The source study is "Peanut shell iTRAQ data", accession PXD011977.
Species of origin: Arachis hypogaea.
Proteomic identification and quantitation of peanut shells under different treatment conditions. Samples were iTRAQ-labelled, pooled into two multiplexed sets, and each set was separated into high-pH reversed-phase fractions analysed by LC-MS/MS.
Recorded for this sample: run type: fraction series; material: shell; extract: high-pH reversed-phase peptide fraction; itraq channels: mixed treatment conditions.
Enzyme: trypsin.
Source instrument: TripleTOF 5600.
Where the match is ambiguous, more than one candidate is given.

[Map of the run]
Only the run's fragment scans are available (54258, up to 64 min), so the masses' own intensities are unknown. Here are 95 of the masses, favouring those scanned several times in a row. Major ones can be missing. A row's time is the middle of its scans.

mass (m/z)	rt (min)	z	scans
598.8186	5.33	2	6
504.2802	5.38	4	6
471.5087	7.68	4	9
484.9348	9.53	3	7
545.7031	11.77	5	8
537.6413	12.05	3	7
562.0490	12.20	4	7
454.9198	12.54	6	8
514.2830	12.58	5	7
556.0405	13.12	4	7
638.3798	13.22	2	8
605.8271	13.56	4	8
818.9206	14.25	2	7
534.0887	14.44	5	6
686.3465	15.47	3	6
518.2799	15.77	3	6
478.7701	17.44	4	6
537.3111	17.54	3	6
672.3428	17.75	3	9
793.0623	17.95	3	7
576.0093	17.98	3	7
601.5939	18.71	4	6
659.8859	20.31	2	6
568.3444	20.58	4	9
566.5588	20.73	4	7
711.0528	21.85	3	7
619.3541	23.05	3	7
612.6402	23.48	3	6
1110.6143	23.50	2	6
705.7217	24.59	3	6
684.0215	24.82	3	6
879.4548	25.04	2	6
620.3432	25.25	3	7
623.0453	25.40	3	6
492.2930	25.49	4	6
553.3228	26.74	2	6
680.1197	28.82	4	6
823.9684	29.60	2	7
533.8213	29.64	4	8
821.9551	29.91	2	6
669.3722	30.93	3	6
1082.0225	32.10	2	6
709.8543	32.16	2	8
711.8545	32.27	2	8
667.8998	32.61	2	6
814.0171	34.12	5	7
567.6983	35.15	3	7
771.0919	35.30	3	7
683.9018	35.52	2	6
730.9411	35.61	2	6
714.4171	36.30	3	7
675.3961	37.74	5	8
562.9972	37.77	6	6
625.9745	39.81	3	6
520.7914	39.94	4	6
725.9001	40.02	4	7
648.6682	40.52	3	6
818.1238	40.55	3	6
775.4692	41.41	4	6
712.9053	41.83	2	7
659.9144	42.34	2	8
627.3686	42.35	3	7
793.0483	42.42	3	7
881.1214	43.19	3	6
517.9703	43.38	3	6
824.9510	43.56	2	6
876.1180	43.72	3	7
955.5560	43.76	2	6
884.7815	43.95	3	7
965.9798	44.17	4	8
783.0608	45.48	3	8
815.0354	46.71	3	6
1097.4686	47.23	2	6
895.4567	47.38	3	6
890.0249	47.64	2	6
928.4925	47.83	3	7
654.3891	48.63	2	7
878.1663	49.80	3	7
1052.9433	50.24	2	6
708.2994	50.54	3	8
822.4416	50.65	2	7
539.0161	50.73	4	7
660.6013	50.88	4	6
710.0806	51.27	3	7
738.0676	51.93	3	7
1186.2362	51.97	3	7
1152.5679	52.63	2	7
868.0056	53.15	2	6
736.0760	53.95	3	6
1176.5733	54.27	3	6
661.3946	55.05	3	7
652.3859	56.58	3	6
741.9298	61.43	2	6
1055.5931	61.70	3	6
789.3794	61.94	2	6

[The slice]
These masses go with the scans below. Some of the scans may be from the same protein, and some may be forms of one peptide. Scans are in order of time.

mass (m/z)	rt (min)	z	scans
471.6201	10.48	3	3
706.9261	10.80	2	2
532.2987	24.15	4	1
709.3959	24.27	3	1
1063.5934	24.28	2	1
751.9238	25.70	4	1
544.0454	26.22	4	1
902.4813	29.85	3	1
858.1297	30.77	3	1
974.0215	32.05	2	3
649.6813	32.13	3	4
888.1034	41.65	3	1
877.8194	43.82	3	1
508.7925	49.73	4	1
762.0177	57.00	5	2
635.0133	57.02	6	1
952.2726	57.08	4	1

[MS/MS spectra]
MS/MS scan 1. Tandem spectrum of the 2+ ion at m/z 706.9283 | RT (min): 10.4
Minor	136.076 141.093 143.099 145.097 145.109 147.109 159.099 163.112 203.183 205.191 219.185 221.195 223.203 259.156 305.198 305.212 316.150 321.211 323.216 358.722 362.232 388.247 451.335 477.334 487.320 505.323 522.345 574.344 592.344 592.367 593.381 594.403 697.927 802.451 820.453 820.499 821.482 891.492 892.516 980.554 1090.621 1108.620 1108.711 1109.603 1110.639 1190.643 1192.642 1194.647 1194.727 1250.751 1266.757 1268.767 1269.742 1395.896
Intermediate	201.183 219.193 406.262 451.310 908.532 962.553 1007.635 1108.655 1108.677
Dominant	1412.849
Ions assigned: 451.31 = y1 +K[+304.2054] | 522.35 = y2 +A | 593.38 = y3 +A | 821.48 = y5 +LD | 908.53 = y6 +S | 406.26 = b1 +[+304.2054]-T | 505.32 = b2 +V | 592.37 = b3 +S | 820.45 = b5 +LD | 891.49 = b6 +A | 962.55 = b7 +A | 487.32 = b2-H2O | 574.34 = b3-H2O | 802.45 = b5-H2O | 477.33 = a2 | 697.93 = precursor-H2O++ | 1412.85 = precursor | 305.21 = tag ion
Top hit: [+304.2054]-TVSLDAAK[+304.2054], probability 99%
Source protein: dihydropyrimidine dehydrogenase (NADP(+)) (Ahy_A05g022739, A0A445D1B7)

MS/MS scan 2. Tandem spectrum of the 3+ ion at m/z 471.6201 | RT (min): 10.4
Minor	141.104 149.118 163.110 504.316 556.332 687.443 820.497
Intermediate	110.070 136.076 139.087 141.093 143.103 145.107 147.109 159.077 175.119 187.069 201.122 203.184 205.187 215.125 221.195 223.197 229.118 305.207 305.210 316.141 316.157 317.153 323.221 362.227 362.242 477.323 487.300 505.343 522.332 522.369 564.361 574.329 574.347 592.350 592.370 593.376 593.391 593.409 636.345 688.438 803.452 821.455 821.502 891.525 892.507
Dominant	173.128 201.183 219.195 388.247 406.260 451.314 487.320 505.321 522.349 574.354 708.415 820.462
Same neutral mass as scan 1, in a different charge state and at about the same time. Recurring here: that scan's b1, b2, b3, b5, y1, y2 and y3.
Ions assigned: 451.31 = y1 +K[+304.2054] | 522.35 = y2 +A | 593.39 = y3 +A | 708.42 = y4 +D | 821.50 = y5 +L | 406.26 = b1 +[+304.2054]-T | 505.32 = b2 +V | 592.37 = b3 +S | 820.46 = b5 +LD | 891.53 = b6 +A | 487.32 = b2-H2O | 574.35 = b3-H2O | 687.44 = b4-H2O | 564.36 = a3 | 305.21 = tag ion
Top hit: [+304.2054]-TVSLDAAK[+304.2054], probability 99%
Source protein: dihydropyrimidine dehydrogenase (NADP(+)) (Ahy_A05g022739, A0A445D1B7)

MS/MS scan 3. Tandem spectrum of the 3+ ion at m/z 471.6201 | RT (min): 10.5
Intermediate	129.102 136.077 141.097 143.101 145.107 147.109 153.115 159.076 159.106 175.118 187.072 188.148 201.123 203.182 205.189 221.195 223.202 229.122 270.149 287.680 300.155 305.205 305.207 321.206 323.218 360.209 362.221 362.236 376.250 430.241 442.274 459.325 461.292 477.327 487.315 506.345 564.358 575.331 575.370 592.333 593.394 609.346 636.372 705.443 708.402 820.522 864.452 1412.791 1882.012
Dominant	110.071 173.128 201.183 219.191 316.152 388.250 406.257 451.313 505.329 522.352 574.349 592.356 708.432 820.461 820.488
Same precursor as scan 2 and at about the same time. Shared peaks include scan 2's b1, b2, b3, b5, y1, y2 and y3.
Ions assigned: 451.31 = y1 +K[+304.2054] | 522.35 = y2 +A | 593.39 = y3 +A | 708.43 = y4 +D | 406.26 = b1 +[+304.2054]-T | 505.33 = b2 +V | 592.36 = b3 +S | 705.44 = b4 +L | 820.46 = b5 +D | 487.32 = b2-H2O | 574.35 = b3-H2O | 477.33 = a2 | 564.36 = a3 | 159.08 = int DA-CO | 173.13 = int SL-CO | 187.07 = int DA | 201.12 = int SL | 300.16 = int LDA
Top hit: [+304.2054]-TVSLDAAK[+304.2054], probability 99%
Source protein: dihydropyrimidine dehydrogenase (NADP(+)) (Ahy_A05g022739, A0A445D1B7)

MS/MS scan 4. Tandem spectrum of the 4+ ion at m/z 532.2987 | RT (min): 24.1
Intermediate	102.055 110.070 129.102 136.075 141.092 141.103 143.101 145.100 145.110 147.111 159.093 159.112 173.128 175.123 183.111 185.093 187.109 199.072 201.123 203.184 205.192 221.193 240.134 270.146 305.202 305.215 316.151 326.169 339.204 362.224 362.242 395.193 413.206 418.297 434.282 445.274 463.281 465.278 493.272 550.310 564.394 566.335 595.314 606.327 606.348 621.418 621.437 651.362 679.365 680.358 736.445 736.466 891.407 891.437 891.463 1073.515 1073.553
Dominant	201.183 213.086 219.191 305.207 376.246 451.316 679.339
Ions assigned: 451.32 = y1 +K[+304.2054] | 564.39 = y2 +L | 621.42 = y3 +G | 736.45 = y4 +N[+0.9840] | 376.25 = b1 +[+304.2054]-A | 463.28 = b2 +S | 550.31 = b3 +S | 679.37 = b4 +E | 891.44 = b6 +PD | 434.28 = y1-NH3 | 445.27 = b2-H2O | 1073.55 = b8-H2O | 651.36 = a4 | 316.15 = int DLS | 326.17 = int PDL | 102.06 = imm(E)
Top hit: [+304.2054]-ASSEPDLSVTVN[+0.9840]GLK[+304.2054], probability 99%
Source protein: dihydropyrimidine dehydrogenase (NADP(+)) (Ahy_A05g022739, A0A445D1B7)

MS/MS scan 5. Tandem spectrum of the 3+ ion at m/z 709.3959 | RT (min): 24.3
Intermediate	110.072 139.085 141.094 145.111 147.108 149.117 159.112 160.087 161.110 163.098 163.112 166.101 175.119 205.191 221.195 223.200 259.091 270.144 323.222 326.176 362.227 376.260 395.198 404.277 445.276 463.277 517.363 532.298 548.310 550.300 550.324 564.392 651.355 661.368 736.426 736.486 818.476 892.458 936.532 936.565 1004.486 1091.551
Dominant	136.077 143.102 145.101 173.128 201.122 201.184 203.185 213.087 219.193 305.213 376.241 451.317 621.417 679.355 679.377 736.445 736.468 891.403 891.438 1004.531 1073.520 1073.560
The same neutral mass as scan 4, at another charge and at about the same time. Recurring here: that scan's b2, b3, b4, b6, y1, y2, y3 and y4.
Ions assigned: 451.32 = y1 +K[+304.2054] | 564.39 = y2 +L | 621.42 = y3 +G | 736.45 = y4 +N[+0.9840] | 936.57 = y6 +TV | 463.28 = b2 +[+304.2054]-AS | 550.32 = b3 +S | 679.36 = b4 +E | 891.44 = b6 +PD | 1004.53 = b7 +L | 1091.55 = b8 +S | 445.28 = b2-H2O | 532.30 = b3-H2O | 1073.56 = b8-H2O | 305.21 = tag ion
Top hit: [+304.2054]-ASSEPDLSVTVN[+0.9840]GLK[+304.2054], probability 90%
Source protein: dihydropyrimidine dehydrogenase (NADP(+)) (Ahy_A05g022739, A0A445D1B7)

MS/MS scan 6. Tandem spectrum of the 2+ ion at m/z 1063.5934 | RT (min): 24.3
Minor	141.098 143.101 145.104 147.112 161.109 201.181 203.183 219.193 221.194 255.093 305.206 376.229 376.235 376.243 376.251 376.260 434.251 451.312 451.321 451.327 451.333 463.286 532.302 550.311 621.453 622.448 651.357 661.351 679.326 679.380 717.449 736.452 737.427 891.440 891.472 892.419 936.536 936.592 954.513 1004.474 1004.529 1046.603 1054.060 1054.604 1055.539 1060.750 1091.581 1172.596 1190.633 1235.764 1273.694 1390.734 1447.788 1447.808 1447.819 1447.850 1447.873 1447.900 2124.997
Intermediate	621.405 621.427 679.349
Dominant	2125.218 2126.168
The same neutral mass as scan 5, in a different charge state and at about the same time. Shared peaks include scan 5's b2, b3, b4, b6, b7, y1, y3 and y4.
Ions assigned: 451.32 = y1 +K[+304.2054] | 621.43 = y3 +GL | 736.45 = y4 +N[+0.9840] | 1235.76 = y9 | 1447.82 = y11 +PD | 376.25 = b1 +[+304.2054]-A | 463.29 = b2 +S | 550.31 = b3 +S | 679.35 = b4 +E | 891.44 = b6 +PD | 1004.53 = b7 +L | 1190.63 = b9 +SV | 1390.73 = b11 +TV | 532.30 = b3-H2O | 661.35 = b4-H2O | 1172.60 = b9-H2O | 1054.60 = precursor-H2O++
Top hit: [+304.2054]-ASSEPDLSVTVN[+0.9840]GLK[+304.2054], probability 99%
Source protein: dihydropyrimidine dehydrogenase (NADP(+)) (Ahy_A05g022739, A0A445D1B7)

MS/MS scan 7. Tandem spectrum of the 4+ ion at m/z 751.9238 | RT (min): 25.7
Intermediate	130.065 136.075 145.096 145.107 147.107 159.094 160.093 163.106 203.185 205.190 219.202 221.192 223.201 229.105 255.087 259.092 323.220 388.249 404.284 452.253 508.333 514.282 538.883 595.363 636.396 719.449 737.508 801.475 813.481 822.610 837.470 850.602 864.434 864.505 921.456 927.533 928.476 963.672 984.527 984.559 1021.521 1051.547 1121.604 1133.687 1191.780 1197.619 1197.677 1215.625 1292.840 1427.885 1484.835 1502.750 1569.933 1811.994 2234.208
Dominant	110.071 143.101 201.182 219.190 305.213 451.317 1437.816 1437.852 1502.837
Ions assigned: 451.32 = y1 +K[+304.2054] | 508.33 = y2 +G | 595.36 = y3 +S | 813.48 = y5 +AF | 927.53 = y7 +GG | 984.53 = y8 +G | 1121.60 = y9 +H | 1021.52 = y18++ | 737.51 = b1 +[+304.2054]-K[+304.2054] | 850.60 = b2 +I | 963.67 = b3 +I | 538.88 = b4++ +I | 1191.78 = b5 +D | 1292.84 = b6 +T | 1569.93 = b9 +YGG | 719.45 = b7-H2O++ | 822.61 = a2 | 1502.84 = precursor++ | 110.07 = imm(H) | 136.08 = imm(Y) | 159.09 = imm(W) | 305.21 = tag ion
Top hit: [+304.2054]-K[+304.2054]IIIDTYGGWGAHGGGAFSGK[+304.2054], probability 99%
Source protein: S-adenosylmethionine synthase (Ahy_B06g080772, A0A444YIX8)

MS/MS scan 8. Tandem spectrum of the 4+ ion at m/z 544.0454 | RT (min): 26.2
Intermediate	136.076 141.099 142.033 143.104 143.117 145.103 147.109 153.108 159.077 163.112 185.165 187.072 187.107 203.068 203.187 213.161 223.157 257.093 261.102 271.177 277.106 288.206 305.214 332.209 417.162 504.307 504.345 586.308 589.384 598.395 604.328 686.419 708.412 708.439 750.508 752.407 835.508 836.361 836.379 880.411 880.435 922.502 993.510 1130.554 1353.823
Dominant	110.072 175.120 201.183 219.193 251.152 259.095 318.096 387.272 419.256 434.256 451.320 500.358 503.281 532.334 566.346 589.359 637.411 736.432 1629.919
Ions assigned: 451.32 = y1 +K[+304.2054] | 566.35 = y2 +D | 752.41 = y4 +DA | 922.50 = y6 +GL | 419.26 = b1 +[+304.2054]-N | 532.33 = b2 +I | 589.36 = b3 +G | 736.43 = b4 +F | 835.51 = b5 +V | 504.35 = a2 | 708.44 = a4 | 318.10 = int SDD | 417.16 = int VSDD | 305.21 = tag ion
Top hit: [+304.2054]-NIGFVSDDVGLDADK[+304.2054], probability 99%
Source protein: S-adenosylmethionine synthase (Ahy_B06g080772, A0A444YIX8)

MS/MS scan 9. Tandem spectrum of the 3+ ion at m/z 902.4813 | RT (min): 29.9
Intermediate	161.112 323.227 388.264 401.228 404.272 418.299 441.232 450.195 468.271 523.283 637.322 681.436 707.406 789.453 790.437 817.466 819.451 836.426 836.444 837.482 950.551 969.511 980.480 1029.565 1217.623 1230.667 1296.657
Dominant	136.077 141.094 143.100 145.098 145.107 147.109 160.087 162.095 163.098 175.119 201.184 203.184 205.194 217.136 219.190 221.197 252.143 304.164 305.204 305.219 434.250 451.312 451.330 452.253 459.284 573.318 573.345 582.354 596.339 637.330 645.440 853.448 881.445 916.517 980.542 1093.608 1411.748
Ions assigned: 451.31 = y1 +K[+304.2054] | 582.35 = y2 +M | 681.44 = y3 +V | 1411.75 = y10 | 452.25 = b1 +[+304.2054]-M[+15.9949] | 523.28 = b2 +A | 637.33 = b3 +N | 881.45 = b5 +PF | 1093.61 = b7 +VI | 459.28 = b2-CH4SO | 916.52 = b6-CH4SO | 1230.67 = b10-CH4SO | 853.45 = a5 | 136.08 = imm(Y)
Top hit: [+304.2054]-M[+15.9949]ANPFVIGSGPPGTNYTVMK[+304.2054], probability 90%
Source protein: dihydropyrimidine dehydrogenase (NADP(+)) (Ahy_A05g022739, A0A445D1B7)

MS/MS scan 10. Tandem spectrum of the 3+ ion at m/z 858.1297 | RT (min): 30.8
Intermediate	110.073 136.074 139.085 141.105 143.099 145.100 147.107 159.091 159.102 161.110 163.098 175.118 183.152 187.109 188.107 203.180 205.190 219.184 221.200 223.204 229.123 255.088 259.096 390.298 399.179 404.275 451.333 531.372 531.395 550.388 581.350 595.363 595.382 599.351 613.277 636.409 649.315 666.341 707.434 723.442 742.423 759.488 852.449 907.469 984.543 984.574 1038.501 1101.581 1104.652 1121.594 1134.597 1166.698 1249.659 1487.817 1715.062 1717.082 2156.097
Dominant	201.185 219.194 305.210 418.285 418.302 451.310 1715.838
Relative to scan 7, the neutral mass is about 432.30 Da lighter. The peaks in common include scan 7's y1, y3, y8 and y9. Moved by the same mass: scan 7's b2 to 418.30 (b1 here), b3 to 531.37 (b2 here), b5 to 759.49 (b4 here).
Ions assigned: 451.31 = y1 +K[+304.2054] | 595.36 = y3 +SG | 742.42 = y4 +F | 984.54 = y8 | 1121.59 = y9 +H | 1249.66 = y11 +GA | 418.30 = b1 +[+304.2054]-I | 531.37 = b2 +I | 759.49 = b4 +ID | 390.30 = a1 | 852.45 = precursor-NH3+++ | 110.07 = imm(H) | 136.07 = imm(Y) | 159.09 = imm(W) | 305.21 = tag ion
Top hit: [+304.2054]-IIIDTYGGWGAHGGGAFSGK[+304.2054], probability 90%
Source protein: S-adenosylmethionine synthase (Ahy_B06g080772, A0A444YIX8)

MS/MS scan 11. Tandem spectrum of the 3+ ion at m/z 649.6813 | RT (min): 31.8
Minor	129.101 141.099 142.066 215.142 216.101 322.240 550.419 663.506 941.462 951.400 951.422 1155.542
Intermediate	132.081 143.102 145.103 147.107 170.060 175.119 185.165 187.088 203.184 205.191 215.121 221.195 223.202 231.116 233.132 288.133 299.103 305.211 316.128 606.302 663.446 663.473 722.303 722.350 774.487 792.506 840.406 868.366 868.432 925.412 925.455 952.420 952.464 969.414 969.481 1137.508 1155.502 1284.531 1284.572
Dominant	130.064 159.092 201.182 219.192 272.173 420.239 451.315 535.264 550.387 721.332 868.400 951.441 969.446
Ions assigned: 451.32 = y1 +K[+304.2054] | 550.39 = y2 +V | 663.47 = y3 +I | 792.51 = y4 +E | 420.24 = b1 +[+304.2054]-D | 535.26 = b2 +D | 606.30 = b3 +A | 721.33 = b4 +D | 868.40 = b5 +F | 969.45 = b6 +T | 1155.54 = b7 +W | 1284.57 = b8 +E | 951.44 = b6-H2O | 1137.51 = b7-H2O | 840.41 = a5 | 288.13 = int TW | 316.13 = int WE | 159.09 = imm(W) | 305.21 = tag ion
Top hit: [+304.2054]-DDADFTWEIVK[+304.2054], probability 99%
Source protein: S-adenosylmethionine synthase (Ahy_B06g080772, A0A444YIX8)

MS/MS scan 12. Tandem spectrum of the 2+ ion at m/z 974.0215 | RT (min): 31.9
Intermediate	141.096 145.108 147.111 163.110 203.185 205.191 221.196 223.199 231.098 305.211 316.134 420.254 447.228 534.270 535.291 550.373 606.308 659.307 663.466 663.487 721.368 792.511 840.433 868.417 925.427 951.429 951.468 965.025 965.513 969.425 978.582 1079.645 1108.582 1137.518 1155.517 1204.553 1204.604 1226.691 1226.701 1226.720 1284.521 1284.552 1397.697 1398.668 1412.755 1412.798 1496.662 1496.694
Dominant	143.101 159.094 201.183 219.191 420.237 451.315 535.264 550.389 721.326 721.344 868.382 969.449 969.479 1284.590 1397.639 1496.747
The same neutral mass as scan 11, in a different charge state and at about the same time. The peaks in common include that scan's b5, b6, b7, b8, y1, y2, y3 and y4.
Ions assigned: 451.32 = y1 +K[+304.2054] | 550.39 = y2 +V | 663.47 = y3 +I | 792.51 = y4 +E | 978.58 = y5 +W | 1079.65 = y6 +T | 1226.70 = y7 +F | 1412.76 = y9 +AD | 420.24 = b1 +[+304.2054]-D | 535.26 = b2 +D | 606.31 = b3 +A | 721.33 = b4 +D | 868.38 = b5 +F | 969.45 = b6 +T | 1155.52 = b7 +W | 1284.55 = b8 +E | 1397.64 = b9 +I | 1496.69 = b10 +V | 951.43 = b6-H2O | 1137.52 = b7-H2O | 965.03 = precursor-H2O++ | 965.51 = precursor-NH3++ | 159.09 = imm(W) | 305.21 = tag ion
Top hit: [+304.2054]-DDADFTWEIVK[+304.2054], probability 99%
Source protein: S-adenosylmethionine synthase (Ahy_B06g080772, A0A444YIX8)

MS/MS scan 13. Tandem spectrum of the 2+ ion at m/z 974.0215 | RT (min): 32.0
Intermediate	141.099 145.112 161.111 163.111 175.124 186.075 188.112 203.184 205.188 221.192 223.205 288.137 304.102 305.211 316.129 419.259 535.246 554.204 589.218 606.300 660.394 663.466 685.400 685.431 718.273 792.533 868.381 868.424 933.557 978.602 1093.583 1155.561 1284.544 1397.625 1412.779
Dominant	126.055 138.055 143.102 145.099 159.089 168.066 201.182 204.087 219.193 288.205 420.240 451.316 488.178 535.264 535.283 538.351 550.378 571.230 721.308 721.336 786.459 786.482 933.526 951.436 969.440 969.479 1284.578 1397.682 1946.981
The same precursor as scan 12 and at about the same time. The peaks in common include scan 12's b4, b6, b8, y1, y2, y3, y5 and y9.
Ions assigned: 451.32 = y1 +K[+304.2054] | 550.38 = y2 +V | 663.47 = y3 +I | 978.60 = y5 +WE | 1412.78 = y9 | 420.24 = b1 +[+304.2054]-D | 535.26 = b2 +D | 606.30 = b3 +A | 721.34 = b4 +D | 969.44 = b6 +FT | 1284.58 = b8 +WE | 951.44 = b6-H2O | 159.09 = imm(W) | 305.21 = tag ion
Top hit: [+304.2054]-DDADFTWEIVK[+304.2054], probability 99%
Source protein: S-adenosylmethionine synthase (Ahy_B06g080772, A0A444YIX8)

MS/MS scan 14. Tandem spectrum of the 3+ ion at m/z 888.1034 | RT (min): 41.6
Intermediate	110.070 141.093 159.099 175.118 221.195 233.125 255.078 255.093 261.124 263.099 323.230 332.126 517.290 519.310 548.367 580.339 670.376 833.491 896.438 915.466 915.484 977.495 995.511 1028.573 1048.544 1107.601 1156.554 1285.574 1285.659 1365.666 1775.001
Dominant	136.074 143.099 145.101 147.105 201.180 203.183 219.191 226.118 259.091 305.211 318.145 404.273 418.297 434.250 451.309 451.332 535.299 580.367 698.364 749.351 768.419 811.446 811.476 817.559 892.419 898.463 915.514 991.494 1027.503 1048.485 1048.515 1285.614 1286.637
Ions assigned: no assignments
Top hit: not identified

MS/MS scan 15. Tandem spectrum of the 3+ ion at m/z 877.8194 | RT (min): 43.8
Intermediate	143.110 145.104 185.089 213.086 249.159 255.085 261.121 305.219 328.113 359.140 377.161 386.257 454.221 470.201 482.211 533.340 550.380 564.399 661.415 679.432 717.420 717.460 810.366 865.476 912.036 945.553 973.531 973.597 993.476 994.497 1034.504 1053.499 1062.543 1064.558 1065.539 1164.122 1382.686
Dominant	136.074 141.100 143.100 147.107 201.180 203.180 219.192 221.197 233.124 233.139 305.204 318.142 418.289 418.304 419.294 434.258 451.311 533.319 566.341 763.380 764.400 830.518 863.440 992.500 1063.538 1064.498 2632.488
Ions assigned: 451.31 = y1 +K[+304.2054] | 564.40 = y2 +L | 679.43 = y3 +D | 434.26 = b1 +[+304.2054]-E | 863.44 = b12++ | 1034.50 = b15++ +NLD | 661.42 = y3-H2O
Top hit: [+304.2054]-ENFDFRPGMITINLDLK[+304.2054], probability 90%
Source protein: S-adenosylmethionine synthase (Ahy_B06g080772, A0A444YIX8)

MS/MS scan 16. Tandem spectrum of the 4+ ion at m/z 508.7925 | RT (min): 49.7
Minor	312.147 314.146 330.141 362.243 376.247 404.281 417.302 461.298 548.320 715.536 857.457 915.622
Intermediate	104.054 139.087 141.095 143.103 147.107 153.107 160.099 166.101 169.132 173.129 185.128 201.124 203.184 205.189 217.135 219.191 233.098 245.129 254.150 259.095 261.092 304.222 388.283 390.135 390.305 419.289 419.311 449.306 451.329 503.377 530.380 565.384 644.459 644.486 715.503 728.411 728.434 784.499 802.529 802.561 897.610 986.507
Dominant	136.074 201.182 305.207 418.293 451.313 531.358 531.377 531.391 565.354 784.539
Ions assigned: 451.31 = y1 +K[+304.2054] | 565.35 = y2 +N | 728.43 = y3 +Y | 857.46 = y4 +E | 986.51 = y5 +E | 418.29 = b1 +[+304.2054]-I | 531.38 = b2 +L | 644.46 = b3 +I | 715.50 = b4 +A | 802.53 = b5 +S | 915.62 = b6 +I | 548.32 = y2-NH3 | 784.54 = b5-H2O | 897.61 = b6-H2O | 390.31 = a1 | 503.38 = a2 | 185.13 = int IA | 217.14 = int IM-CO | 245.13 = int IM | 104.05 = imm(M) | 136.07 = imm(Y)
Top hit: [+304.2054]-ILIASIMEEYNK[+304.2054], probability 99%
Source protein: dihydropyrimidine dehydrogenase (NADP(+)) (Ahy_A05g022739, A0A445D1B7)

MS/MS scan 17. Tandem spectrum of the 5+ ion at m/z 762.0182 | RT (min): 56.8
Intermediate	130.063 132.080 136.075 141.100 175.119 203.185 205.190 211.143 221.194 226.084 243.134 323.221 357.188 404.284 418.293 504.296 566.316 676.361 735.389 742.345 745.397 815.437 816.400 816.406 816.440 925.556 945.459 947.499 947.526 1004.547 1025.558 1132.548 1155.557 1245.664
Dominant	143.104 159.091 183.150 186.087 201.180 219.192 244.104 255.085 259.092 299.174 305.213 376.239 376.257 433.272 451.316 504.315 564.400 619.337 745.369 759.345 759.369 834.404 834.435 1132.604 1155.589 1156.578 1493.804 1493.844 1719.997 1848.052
Ions assigned: 451.32 = y1 +K[+304.2054] | 564.40 = y2 +L | 1493.84 = y10 | 1720.00 = y12 +LI | 376.26 = b1 +[+304.2054]-A | 433.27 = b2 +G | 504.32 = b3 +A | 619.34 = b4 +N[+0.9840] | 676.36 = b5 +G | 834.44 = b7 +SA | 947.50 = b8 +L | 1004.55 = b9 +G | 1132.60 = b10 +Q | 1245.66 = b11 +I | 745.37 = b6-H2O | 816.41 = b7-H2O | 299.17 = int LGQ | 159.09 = imm(W) | 305.21 = tag ion
Top hit: [+304.2054]-AGAN[+0.9840]GSALGQIIGWENIELISDRPLETMLK[+304.2054], probability 90%
Source protein: dihydropyrimidine dehydrogenase (NADP(+)) (Ahy_A05g022739, A0A445D1B7)

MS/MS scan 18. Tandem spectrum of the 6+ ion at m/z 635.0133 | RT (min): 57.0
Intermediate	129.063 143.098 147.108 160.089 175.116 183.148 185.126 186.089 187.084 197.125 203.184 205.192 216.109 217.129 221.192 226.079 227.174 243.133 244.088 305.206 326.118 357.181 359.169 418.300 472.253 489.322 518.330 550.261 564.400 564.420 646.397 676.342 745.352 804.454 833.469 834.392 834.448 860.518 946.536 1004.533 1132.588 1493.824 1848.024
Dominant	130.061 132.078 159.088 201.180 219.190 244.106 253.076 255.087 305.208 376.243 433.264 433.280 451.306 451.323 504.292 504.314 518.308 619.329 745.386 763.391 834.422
Relative to scan 17, this peptide measures about 1.02 Da lighter. Shared peaks include scan 17's b2, b3, y1, y2 and y10.
Ions assigned: 451.32 = y1 +K[+304.2054] | 564.40 = y2 +L | 646.40 = y8++ | 1493.82 = y10 +SD | 860.52 = y12++ +LI | 376.24 = b1 +[+304.2054]-A | 433.26 = b2 +G | 504.31 = b3 +A | 946.54 = b8 | 745.39 = b6-NH3 | 357.18 = int ENI | 359.17 = int SDR | 472.25 = int ISDR
Top hit: [+304.2054]-AGANGSALGQIIGWENIELISDRPLETMLK[+304.2054], probability 90%
Source protein: dihydropyrimidine dehydrogenase (NADP(+)) (Ahy_A05g022739, A0A445D1B7)

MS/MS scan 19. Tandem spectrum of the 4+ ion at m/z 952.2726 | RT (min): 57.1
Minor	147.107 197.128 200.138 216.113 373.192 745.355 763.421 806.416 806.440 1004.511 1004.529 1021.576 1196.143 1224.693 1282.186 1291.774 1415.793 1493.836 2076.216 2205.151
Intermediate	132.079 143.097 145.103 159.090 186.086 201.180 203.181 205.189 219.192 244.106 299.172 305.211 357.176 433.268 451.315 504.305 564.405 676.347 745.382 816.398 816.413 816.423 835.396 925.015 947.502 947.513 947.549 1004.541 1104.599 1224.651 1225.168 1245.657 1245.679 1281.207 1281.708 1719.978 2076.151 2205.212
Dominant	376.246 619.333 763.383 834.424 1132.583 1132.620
The same neutral mass as scan 17, at another charge and at about the same time. Recurring here: that scan's b8, b9, b10, b11, y1, y2, y10 and y12.
Ions assigned: 451.32 = y1 +K[+304.2054] | 564.41 = y2 +L | 1291.77 = y8 | 1493.84 = y10 +SD | 1719.98 = y12 +LI | 925.02 = y13++ +E | 2076.15 = y15 +NI | 2205.21 = y16 +E | 1196.14 = y17++ +W | 1224.65 = y18++ +G | 1281.21 = y19++ +I | 376.25 = b1 +[+304.2054]-A | 433.27 = b2 +G | 504.31 = b3 +A | 619.33 = b4 +N[+0.9840] | 676.35 = b5 +G | 763.38 = b6 +S | 834.42 = b7 +A | 947.51 = b8 +L | 1004.53 = b9 +G | 1132.58 = b10 +Q | 1245.68 = b11 +I | 1415.79 = b13 +IG | 1021.58 = y6-NH3 | 745.38 = b6-H2O | 816.41 = b7-H2O | 186.09 = int GQ | 216.11 = int GW-CO | 244.11 = int GW | 299.17 = int LGQ | 357.18 = int ENI | 159.09 = imm(W) | 305.21 = tag ion | 1281.71 = y19++ 13C
Top hit: [+304.2054]-AGAN[+0.9840]GSALGQIIGWENIELISDRPLETMLK[+304.2054], probability 99%
Source protein: dihydropyrimidine dehydrogenase (NADP(+)) (Ahy_A05g022739, A0A445D1B7)

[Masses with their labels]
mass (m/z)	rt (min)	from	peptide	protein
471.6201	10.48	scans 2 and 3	[+304.2054]-TVSLDAAK[+304.2054]	dihydropyrimidine dehydrogenase (NADP(+)) (A0A445D1B7)
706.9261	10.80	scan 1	[+304.2054]-TVSLDAAK[+304.2054]	dihydropyrimidine dehydrogenase (NADP(+)) (A0A445D1B7)
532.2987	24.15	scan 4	[+304.2054]-ASSEPDLSVTVN[+0.9840]GLK[+304.2054]	dihydropyrimidine dehydrogenase (NADP(+)) (A0A445D1B7)
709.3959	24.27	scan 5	[+304.2054]-ASSEPDLSVTVN[+0.9840]GLK[+304.2054]	dihydropyrimidine dehydrogenase (NADP(+)) (A0A445D1B7)
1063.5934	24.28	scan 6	[+304.2054]-ASSEPDLSVTVN[+0.9840]GLK[+304.2054]	dihydropyrimidine dehydrogenase (NADP(+)) (A0A445D1B7)
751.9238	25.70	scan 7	[+304.2054]-K[+304.2054]IIIDTYGGWGAHGGGAFSGK[+304.2054]	S-adenosylmethionine synthase (A0A444YIX8)
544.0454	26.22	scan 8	[+304.2054]-NIGFVSDDVGLDADK[+304.2054]	S-adenosylmethionine synthase (A0A444YIX8)
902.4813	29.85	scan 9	[+304.2054]-M[+15.9949]ANPFVIGSGPPGTNYTVMK[+304.2054]	dihydropyrimidine dehydrogenase (NADP(+)) (A0A445D1B7)
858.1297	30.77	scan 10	[+304.2054]-IIIDTYGGWGAHGGGAFSGK[+304.2054]	S-adenosylmethionine synthase (A0A444YIX8)
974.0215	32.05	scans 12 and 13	[+304.2054]-DDADFTWEIVK[+304.2054]	S-adenosylmethionine synthase (A0A444YIX8)
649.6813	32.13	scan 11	[+304.2054]-DDADFTWEIVK[+304.2054]	S-adenosylmethionine synthase (A0A444YIX8)
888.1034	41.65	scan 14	unknown	-
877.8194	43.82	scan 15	[+304.2054]-ENFDFRPGMITINLDLK[+304.2054]	S-adenosylmethionine synthase (A0A444YIX8)
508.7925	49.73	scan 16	[+304.2054]-ILIASIMEEYNK[+304.2054]	dihydropyrimidine dehydrogenase (NADP(+)) (A0A445D1B7)
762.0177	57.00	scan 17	[+304.2054]-AGAN[+0.9840]GSALGQIIGWENIELISDRPLETMLK[+304.2054]	dihydropyrimidine dehydrogenase (NADP(+)) (A0A445D1B7)
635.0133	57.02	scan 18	[+304.2054]-AGANGSALGQIIGWENIELISDRPLETMLK[+304.2054]	dihydropyrimidine dehydrogenase (NADP(+)) (A0A445D1B7)
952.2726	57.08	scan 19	[+304.2054]-AGAN[+0.9840]GSALGQIIGWENIELISDRPLETMLK[+304.2054]	dihydropyrimidine dehydrogenase (NADP(+)) (A0A445D1B7)

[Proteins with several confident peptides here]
- Scans 1, 2, 3, 4, 5, 6, 9, 16, 17, 18 and 19: 5 peptides of dihydropyrimidine dehydrogenase (NADP(+)) (Ahy_A05g022739, A0A445D1B7). These scans cover residues 47-81, 95-102, 115-144 and 157-168 of its 428 residues.
- Scans 7, 8, 10, 11, 12, 13 and 15: 5 peptides of S-adenosylmethionine synthase (Ahy_B06g080772, A0A444YIX8). These scans cover residues 77-91, 255-275, 341-357 and 375-385 of its 394 residues.